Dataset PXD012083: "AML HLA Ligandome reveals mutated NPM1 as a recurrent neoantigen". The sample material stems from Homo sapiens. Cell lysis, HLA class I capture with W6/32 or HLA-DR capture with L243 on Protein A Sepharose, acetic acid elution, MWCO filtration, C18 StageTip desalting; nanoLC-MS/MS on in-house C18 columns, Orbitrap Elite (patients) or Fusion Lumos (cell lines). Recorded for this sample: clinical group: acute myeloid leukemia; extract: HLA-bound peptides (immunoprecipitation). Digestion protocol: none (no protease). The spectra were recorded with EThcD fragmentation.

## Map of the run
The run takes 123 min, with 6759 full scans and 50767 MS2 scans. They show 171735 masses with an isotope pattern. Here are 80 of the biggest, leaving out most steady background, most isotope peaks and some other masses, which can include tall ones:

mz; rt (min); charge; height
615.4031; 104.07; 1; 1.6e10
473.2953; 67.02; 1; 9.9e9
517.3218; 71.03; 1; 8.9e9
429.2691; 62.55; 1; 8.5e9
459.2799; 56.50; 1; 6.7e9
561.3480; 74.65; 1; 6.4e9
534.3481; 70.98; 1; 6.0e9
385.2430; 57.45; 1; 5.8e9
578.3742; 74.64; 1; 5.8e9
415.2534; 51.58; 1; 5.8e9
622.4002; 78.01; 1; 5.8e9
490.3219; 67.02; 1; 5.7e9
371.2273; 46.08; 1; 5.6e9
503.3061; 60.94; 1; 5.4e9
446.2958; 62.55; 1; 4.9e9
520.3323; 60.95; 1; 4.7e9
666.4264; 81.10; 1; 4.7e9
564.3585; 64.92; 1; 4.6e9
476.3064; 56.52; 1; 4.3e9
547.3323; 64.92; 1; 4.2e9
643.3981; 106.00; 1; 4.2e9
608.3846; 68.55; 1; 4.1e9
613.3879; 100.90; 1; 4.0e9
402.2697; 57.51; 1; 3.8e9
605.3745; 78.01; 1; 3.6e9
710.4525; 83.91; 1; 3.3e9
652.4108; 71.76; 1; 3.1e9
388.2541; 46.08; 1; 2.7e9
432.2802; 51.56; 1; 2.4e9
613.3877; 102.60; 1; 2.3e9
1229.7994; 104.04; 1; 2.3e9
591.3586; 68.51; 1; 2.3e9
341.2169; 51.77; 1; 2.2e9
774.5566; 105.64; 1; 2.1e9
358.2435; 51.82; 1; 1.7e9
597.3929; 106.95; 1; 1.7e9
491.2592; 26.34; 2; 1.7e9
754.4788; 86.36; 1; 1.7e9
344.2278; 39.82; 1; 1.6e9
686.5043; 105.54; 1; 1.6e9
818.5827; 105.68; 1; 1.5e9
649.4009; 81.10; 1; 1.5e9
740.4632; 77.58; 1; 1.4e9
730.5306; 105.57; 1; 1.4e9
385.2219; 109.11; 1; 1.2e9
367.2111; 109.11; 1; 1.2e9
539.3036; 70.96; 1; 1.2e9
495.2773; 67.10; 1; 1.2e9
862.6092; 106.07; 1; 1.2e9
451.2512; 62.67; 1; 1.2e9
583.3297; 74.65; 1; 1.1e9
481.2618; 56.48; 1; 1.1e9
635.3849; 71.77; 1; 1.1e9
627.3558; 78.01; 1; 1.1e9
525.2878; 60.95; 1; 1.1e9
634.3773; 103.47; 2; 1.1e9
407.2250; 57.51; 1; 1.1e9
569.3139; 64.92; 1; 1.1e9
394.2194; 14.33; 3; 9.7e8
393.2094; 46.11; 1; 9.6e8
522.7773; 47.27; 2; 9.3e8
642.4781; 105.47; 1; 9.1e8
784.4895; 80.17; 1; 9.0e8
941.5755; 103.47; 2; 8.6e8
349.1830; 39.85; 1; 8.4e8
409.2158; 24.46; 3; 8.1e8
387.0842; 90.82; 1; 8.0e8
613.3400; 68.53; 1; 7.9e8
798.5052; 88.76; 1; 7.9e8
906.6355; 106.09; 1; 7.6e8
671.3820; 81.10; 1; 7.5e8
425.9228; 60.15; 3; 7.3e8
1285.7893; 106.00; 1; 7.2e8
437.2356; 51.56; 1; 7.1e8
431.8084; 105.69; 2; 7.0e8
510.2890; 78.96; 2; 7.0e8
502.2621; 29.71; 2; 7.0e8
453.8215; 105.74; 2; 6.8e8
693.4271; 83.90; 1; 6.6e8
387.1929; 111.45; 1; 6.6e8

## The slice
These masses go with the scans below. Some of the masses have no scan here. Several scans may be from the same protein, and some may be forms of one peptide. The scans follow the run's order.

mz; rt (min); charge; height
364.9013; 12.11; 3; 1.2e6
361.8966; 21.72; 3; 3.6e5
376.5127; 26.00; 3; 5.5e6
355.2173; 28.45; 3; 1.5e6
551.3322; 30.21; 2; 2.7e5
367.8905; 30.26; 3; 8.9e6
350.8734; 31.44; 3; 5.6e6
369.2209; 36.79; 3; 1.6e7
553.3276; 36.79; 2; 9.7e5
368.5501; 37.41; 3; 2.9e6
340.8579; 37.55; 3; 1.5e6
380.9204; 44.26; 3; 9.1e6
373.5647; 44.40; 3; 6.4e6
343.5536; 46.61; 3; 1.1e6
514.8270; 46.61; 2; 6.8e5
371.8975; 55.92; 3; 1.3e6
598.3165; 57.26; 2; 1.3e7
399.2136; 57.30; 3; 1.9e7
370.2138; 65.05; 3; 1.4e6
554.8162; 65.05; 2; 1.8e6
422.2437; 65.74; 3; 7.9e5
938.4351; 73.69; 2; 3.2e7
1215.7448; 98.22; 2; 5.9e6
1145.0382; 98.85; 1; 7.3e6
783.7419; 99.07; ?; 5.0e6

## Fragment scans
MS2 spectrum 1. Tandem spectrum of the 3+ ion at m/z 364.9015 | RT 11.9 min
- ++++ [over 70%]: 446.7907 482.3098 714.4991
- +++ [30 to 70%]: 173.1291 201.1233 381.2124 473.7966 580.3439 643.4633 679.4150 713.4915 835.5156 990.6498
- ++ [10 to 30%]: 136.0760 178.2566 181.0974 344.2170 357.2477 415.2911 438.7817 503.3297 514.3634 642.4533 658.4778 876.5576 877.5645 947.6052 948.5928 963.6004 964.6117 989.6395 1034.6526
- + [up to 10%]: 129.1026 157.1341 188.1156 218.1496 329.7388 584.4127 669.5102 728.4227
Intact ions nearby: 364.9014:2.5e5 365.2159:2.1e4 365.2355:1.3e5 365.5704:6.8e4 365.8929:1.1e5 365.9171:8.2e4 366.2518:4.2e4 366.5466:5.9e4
Interpretation: SLYAKVRKK [0.99]
Fragment matches: 129.1026 y1-H2O, 136.0760 immonium Y, 173.1291 a2, 201.1233 b2, 218.1496 c2, 329.7388 y5²⁺, 357.2477 z6²⁺, 381.2124 c3, 415.2911 z3, 438.7817 z7²⁺, 446.7907 y7²⁺, 473.7966 b8²⁺, 482.3098 c8²⁺, 503.3297 y8²⁺, 514.3634 z4, 580.3439 c5, 642.4533 z5, 643.4633 z5+H, 658.4778 y5, 679.4150 c6, 713.4915 z6, 714.4991 z6+H, 835.5156 c7, 876.5576 z7, 877.5645 z7+H, 963.6004 c8, 989.6395 z8, 990.6498 z8+H

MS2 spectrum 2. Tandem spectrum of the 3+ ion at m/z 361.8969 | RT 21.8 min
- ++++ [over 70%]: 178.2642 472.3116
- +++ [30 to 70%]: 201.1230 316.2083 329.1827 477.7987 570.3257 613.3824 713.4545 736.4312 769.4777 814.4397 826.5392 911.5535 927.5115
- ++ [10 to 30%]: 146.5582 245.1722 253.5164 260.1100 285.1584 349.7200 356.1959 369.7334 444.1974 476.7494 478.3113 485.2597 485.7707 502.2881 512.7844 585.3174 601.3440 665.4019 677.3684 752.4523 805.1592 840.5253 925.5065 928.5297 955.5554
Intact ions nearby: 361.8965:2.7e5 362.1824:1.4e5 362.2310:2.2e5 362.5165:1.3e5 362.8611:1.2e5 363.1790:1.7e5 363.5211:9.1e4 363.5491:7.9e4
Interpretation: RAARLQLQK [0.99]
Fragment matches: 245.1722 c2, 316.2083 c3, 472.3116 c4, 477.7987 c8²⁺, 613.3824 z5, 713.4545 c6, 769.4777 z6, 826.5392 c7, 840.5253 z7, 911.5535 z8

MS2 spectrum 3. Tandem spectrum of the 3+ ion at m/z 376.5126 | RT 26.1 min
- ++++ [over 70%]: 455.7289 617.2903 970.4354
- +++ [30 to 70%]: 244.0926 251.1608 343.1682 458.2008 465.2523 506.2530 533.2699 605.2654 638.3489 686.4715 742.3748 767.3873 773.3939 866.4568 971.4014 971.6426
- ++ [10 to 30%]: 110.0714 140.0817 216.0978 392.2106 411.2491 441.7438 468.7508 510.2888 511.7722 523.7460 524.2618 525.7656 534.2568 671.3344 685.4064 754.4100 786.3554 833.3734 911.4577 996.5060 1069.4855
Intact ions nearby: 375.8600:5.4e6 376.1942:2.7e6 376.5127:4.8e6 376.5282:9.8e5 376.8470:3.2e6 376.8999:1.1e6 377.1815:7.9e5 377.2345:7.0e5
Interpretation: HSTDFEVHR [0.99]
Fragment matches: 110.0714 immonium H, 343.1682 c3, 411.2491 y3, 458.2008 c4, 524.2618 z4, 605.2654 c5, 671.3344 z5, 786.3554 z6, 833.3734 c7, 970.4354 c8

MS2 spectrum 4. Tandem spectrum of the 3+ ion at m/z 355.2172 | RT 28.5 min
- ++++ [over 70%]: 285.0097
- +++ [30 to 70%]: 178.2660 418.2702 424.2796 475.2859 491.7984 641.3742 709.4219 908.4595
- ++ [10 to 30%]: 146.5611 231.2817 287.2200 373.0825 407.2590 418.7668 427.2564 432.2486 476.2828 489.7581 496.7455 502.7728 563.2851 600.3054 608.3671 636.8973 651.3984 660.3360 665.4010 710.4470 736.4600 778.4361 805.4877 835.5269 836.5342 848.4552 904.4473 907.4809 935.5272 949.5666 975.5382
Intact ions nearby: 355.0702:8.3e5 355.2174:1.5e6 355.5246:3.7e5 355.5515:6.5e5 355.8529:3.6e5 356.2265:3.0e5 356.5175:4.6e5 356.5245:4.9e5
Interpretation: IRHSPKVNL [0.99]
Fragment matches: 287.2200 c2, 407.2590 b3, 418.2702 c7²⁺, 424.2796 c3, 475.2859 c8²⁺, 608.3671 c5, 641.3742 z6, 736.4600 c6, 778.4361 z7, 835.5269 c7, 949.5666 c8

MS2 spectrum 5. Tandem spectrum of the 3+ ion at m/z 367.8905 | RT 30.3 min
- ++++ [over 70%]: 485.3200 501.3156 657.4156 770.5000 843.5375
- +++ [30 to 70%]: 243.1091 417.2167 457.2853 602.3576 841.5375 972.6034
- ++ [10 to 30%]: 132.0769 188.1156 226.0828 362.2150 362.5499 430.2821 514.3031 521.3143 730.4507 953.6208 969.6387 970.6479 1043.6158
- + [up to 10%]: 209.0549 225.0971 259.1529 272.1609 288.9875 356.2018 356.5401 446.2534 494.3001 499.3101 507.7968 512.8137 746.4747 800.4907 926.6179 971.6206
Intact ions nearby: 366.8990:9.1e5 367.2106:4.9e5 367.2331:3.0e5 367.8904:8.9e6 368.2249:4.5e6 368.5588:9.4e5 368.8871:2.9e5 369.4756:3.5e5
Interpretation: NQLKRIAKM [0.99]
Fragment matches: 132.0769 c1, 225.0971 b2-H2O, 226.0828 b2-NH3, 243.1091 b2, 362.2150 prec-NH3³⁺, 362.5499 prec-NH3³⁺ iso1, 430.2821 y7²⁺, 446.2534 z4, 485.3200 c8²⁺, 501.3156 c4, 602.3576 z5, 657.4156 c5, 730.4507 z6, 746.4747 y6, 770.5000 c6, 841.5375 c7, 843.5375 z7, 969.6387 c8, 970.6479 c8 iso1, 972.6034 z8+H

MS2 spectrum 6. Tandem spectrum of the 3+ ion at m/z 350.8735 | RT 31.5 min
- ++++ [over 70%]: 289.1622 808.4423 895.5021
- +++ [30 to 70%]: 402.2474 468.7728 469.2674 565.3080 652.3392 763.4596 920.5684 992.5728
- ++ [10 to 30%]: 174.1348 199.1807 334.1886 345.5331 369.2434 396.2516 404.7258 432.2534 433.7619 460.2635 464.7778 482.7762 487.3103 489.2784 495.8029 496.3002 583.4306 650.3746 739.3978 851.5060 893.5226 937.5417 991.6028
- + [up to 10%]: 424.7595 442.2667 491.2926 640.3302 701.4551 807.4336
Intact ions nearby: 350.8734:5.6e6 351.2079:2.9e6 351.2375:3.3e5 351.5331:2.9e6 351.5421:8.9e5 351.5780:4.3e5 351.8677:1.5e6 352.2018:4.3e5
Interpretation: DRLYSRKI [0.99]
Fragment matches: 289.1622 c2, 402.2474 c3, 404.7258 c6²⁺, 460.2635 b7²⁺, 468.7728 c7²⁺, 487.3103 z4, 565.3080 c4, 650.3746 z5, 652.3392 c5, 763.4596 z6, 807.4336 c6-H, 808.4423 c6, 920.5684 z7+H

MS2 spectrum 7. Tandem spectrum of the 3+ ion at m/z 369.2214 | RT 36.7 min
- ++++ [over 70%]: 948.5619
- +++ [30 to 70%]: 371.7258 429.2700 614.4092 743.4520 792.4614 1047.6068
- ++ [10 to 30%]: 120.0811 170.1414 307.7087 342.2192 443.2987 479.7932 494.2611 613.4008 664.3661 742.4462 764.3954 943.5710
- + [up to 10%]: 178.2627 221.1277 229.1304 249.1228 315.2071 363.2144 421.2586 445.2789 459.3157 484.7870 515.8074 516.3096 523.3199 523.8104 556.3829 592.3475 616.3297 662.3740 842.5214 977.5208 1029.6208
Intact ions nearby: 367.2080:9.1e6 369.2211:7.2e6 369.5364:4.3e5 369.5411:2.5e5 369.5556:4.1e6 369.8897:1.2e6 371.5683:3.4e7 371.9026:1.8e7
Interpretation: FTVEGIKRR [0.99]
Fragment matches: 120.0811 immonium F, 221.1277 a2, 249.1228 b2, 363.2144 prec-H2O³⁺, 371.7258 z6²⁺, 421.2586 z7²⁺, 429.2700 y7²⁺, 443.2987 z3, 459.3157 y3, 479.7932 y8²⁺, 494.2611 c4, 556.3829 z4, 613.4008 z5, 614.4092 z5+H, 664.3661 c6, 742.4462 z6, 743.4520 z6+H, 792.4614 c7, 842.5214 z7+H, 943.5710 z8+H, 948.5619 c8

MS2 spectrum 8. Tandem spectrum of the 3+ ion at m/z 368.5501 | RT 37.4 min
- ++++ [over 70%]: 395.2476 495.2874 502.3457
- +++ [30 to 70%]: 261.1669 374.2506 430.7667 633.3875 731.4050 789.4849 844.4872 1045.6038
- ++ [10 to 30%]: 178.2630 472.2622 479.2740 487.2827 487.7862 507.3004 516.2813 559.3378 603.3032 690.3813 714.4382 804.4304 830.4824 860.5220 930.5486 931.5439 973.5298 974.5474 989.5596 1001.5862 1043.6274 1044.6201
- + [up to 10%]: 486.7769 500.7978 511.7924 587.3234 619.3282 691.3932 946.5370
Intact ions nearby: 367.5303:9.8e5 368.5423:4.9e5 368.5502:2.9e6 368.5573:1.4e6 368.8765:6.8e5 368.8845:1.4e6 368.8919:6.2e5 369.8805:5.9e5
Interpretation: SRLKMRAEL [0.99]
Fragment matches: 261.1669 c2, 374.2506 c3, 395.2476 c6²⁺, 430.7667 c7²⁺, 472.2622 z4, 486.7769 b8²⁺, 487.2827 int. KMRA, 495.2874 c8²⁺, 500.7978 z8²⁺, 502.3457 c4, 603.3032 z5, 619.3282 y5, 633.3875 c5, 731.4050 z6, 789.4849 c6, 844.4872 z7, 860.5220 c7, 989.5596 c8, 1001.5862 z8+H

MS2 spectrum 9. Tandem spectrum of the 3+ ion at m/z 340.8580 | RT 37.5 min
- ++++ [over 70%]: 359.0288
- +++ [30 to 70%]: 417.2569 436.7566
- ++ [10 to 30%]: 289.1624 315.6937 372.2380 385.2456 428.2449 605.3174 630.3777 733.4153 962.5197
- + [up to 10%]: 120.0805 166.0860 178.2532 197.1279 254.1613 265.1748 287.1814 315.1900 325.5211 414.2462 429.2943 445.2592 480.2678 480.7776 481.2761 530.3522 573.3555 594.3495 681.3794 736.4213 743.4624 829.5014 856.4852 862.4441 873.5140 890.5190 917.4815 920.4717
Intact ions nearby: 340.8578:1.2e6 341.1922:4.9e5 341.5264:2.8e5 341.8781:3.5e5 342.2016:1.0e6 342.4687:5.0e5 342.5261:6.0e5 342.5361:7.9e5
Interpretation: DRKVAREF [0.99]
Fragment matches: 120.0805 immonium F, 166.0860 y1, 289.1624 c2, 372.2380 c6²⁺, 417.2569 c3, 428.2449 b7²⁺, 436.7566 c7²⁺, 445.2592 z7²⁺, 605.3174 z5, 733.4153 z6, 743.4624 c6, 890.5190 z7+H

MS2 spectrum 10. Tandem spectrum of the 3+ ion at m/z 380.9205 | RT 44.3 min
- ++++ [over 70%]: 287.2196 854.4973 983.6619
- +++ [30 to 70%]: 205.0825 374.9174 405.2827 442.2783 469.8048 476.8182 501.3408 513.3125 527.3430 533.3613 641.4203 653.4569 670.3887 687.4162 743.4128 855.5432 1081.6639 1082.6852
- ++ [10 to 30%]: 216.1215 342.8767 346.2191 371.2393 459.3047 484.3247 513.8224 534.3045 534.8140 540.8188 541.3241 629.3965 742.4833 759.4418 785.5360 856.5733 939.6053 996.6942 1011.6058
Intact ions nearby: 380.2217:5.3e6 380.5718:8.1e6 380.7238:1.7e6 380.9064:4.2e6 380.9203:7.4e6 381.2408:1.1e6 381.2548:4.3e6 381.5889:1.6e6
Interpretation: ELIKQIIKR [0.80]
Fragment matches: 374.9174 prec-H2O³⁺, 501.3408 c4, 629.3965 c5, 641.4203 z5, 742.4833 c6, 785.5360 y6, 983.6619 c8, 996.6942 z8+H

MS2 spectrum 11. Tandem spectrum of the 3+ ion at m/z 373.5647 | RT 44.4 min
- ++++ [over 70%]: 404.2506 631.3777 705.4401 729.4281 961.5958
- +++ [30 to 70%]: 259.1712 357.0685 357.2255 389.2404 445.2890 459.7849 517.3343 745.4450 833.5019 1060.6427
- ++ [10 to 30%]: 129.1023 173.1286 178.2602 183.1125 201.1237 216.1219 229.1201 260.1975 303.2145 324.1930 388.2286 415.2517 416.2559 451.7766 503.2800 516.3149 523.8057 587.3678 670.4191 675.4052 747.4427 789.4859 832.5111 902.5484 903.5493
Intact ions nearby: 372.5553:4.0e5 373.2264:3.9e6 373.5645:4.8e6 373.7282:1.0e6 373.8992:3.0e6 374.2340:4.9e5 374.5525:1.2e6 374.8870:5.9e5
Interpretation: SIARLFQKR [0.99]
Fragment matches: 173.1286 a2, 183.1125 b2-H2O, 201.1237 b2, 303.2145 y2, 415.2517 z3, 416.2559 z6²⁺, 445.2890 c4, 451.7766 z7²⁺, 459.7849 y7²⁺, 675.4052 z5, 705.4401 c6, 832.5111 z6+H, 833.5019 c7, 902.5484 z7, 903.5493 z7+H, 961.5958 c8

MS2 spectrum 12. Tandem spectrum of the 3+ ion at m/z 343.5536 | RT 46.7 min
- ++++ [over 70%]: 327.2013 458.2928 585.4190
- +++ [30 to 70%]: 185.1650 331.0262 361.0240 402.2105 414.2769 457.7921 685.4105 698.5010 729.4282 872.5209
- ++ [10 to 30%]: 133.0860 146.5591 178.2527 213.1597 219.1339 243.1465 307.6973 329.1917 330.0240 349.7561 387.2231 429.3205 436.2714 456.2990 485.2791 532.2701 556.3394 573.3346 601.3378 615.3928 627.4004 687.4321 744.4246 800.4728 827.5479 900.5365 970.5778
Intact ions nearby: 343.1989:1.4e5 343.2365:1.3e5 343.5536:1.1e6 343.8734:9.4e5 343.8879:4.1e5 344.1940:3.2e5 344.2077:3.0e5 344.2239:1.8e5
Interpretation: IVAKRLESL [0.99]
Fragment matches: 185.1650 a2, 213.1597 b2, 219.1339 y2, 349.7561 c6²⁺, 414.2769 c7²⁺, 429.3205 c4, 457.7921 c8²⁺, 458.2928 c8²⁺ iso1, 585.4190 c5, 601.3378 z5, 698.5010 c6, 729.4282 z6, 800.4728 z7, 827.5479 c7

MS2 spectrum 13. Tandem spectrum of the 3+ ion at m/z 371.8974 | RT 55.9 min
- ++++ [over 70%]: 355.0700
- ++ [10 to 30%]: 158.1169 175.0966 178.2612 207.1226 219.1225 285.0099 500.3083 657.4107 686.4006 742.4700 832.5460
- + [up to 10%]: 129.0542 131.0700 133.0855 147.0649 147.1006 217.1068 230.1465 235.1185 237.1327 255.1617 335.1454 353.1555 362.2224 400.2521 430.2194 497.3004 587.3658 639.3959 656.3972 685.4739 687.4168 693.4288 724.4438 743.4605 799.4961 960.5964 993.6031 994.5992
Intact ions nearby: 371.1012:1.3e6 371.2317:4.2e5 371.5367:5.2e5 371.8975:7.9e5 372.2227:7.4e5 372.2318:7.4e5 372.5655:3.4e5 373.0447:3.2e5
Interpretation: HQFKKLLSL [0.99]
Fragment matches: 400.2521 c6²⁺, 430.2194 c3, 500.3083 c8²⁺, 685.4739 z6, 686.4006 c5, 799.4961 c6, 832.5460 z7, 960.5964 z8

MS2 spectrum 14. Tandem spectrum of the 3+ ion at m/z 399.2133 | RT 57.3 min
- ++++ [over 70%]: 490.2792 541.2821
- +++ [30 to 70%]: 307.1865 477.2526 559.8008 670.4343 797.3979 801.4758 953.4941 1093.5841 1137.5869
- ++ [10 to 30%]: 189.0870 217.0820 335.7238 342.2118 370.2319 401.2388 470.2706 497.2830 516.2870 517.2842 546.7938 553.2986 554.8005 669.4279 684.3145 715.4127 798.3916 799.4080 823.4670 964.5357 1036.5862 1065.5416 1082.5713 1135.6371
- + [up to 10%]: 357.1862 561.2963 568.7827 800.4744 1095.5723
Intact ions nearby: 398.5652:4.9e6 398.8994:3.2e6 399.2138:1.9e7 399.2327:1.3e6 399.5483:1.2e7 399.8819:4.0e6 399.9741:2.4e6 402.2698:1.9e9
Interpretation: SEYMRLRQL [0.99]
Fragment matches: 189.0870 a2, 217.0820 b2, 477.2526 c7²⁺, 490.2792 y7²⁺, 541.2821 c8²⁺, 546.7938 z8²⁺, 554.8005 y8²⁺, 669.4279 z5, 670.4343 z5+H, 684.3145 c5, 797.3979 c6, 800.4744 z6, 801.4758 z6+H, 953.4941 c7, 964.5357 z7+H, 1093.5841 z8+H

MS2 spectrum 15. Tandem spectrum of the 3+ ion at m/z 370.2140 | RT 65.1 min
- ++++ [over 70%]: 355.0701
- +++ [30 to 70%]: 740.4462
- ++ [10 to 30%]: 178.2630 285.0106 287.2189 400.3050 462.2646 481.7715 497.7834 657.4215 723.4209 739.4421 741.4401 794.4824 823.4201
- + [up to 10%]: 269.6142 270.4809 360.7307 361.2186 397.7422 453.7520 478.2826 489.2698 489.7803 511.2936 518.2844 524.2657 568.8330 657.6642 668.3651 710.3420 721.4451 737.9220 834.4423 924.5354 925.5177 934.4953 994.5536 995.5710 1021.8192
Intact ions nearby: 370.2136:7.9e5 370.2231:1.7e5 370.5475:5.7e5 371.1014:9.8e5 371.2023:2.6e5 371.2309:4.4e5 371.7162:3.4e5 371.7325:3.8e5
Interpretation: IRIWAHEAL [0.99]
Fragment matches: 287.2189 c2, 397.7422 c6²⁺, 400.3050 c3, 453.7520 b7²⁺, 462.2646 c7²⁺, 489.2698 b8²⁺, 497.7834 c8²⁺, 524.2657 z5, 657.4215 c5, 710.3420 z6, 794.4824 c6, 823.4201 z7, 994.5536 c8

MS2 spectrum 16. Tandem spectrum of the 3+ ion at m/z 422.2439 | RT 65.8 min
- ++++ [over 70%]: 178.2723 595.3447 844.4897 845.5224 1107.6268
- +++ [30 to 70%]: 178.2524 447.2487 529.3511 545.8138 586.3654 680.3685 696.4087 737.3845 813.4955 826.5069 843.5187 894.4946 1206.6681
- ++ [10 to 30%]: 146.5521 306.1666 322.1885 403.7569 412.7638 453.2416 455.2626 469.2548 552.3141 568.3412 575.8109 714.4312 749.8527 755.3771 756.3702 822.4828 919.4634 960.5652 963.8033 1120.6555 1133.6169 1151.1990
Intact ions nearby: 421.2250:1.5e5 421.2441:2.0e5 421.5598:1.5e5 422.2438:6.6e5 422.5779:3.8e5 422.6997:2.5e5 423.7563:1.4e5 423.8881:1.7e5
Interpretation: EIIRGQVFFR [0.99]
Fragment matches: 306.1666 z2, 322.1885 y2, 447.2487 z7²⁺, 453.2416 z3, 455.2626 y7²⁺, 469.2548 y3, 529.3511 c4, 545.8138 b9²⁺, 552.3141 z4, 568.3412 y9²⁺, 586.3654 c5, 680.3685 z5, 714.4312 c6, 737.3845 z6, 813.4955 c7, 894.4946 z7+H, 960.5652 c8, 1107.6268 c9

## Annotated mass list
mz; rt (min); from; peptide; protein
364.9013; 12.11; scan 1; SLYAKVRKK; TNS3
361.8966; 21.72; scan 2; RAARLQLQK; CRTC1
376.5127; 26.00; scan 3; HSTDFEVHR; ALG8
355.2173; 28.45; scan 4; IRHSPKVNL; FBXL3
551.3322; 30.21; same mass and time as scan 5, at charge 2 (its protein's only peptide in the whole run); NQLKRIAKM; TTC21B (rests on one peptide)
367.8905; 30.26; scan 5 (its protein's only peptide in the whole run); NQLKRIAKM; TTC21B (rests on one peptide)
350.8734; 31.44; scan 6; DRLYSRKI; BIRC6
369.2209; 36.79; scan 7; FTVEGIKRR; APOBEC3C
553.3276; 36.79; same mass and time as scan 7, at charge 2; FTVEGIKRR; APOBEC3C
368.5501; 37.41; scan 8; SRLKMRAEL; DYNC1H1
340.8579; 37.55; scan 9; DRKVAREF; USH1C
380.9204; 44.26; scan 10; ELIKQIIKR (uncertain); FBXL3, if the peptide is right
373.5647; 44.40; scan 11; SIARLFQKR; ALG8
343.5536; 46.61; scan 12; IVAKRLESL; SBNO1 (or a close relative)
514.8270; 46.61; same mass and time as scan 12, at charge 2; IVAKRLESL; SBNO1 (or a close relative)
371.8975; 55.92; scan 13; HQFKKLLSL; HPS5
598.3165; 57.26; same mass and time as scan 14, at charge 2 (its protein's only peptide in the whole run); SEYMRLRQL; EZH2 (or a close relative) (rests on one peptide)
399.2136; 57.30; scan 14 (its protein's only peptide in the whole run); SEYMRLRQL; EZH2 (or a close relative) (rests on one peptide)
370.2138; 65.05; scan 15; IRIWAHEAL; DYNC1H1
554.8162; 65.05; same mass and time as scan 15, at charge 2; IRIWAHEAL; DYNC1H1
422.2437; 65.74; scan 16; EIIRGQVFFR; PIM1
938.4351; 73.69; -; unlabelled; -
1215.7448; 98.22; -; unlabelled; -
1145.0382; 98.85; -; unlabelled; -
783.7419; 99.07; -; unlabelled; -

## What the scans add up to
- Scans 3 and 11: 2 peptides of Dolichyl pyrophosphate Glc1Man9GlcNAc2 alpha-1,3-glucosyltransferase (ALG8, Q9BVK2). These scans cover residues 33-41 and 176-184 of its 526 residues.
- Scans 8 and 15: 2 peptides of Cytoplasmic dynein 1 heavy chain 1 (DYNC1H1, Q14204). These scans cover residues 2506-2514 and 2822-2830 of its 4646 residues.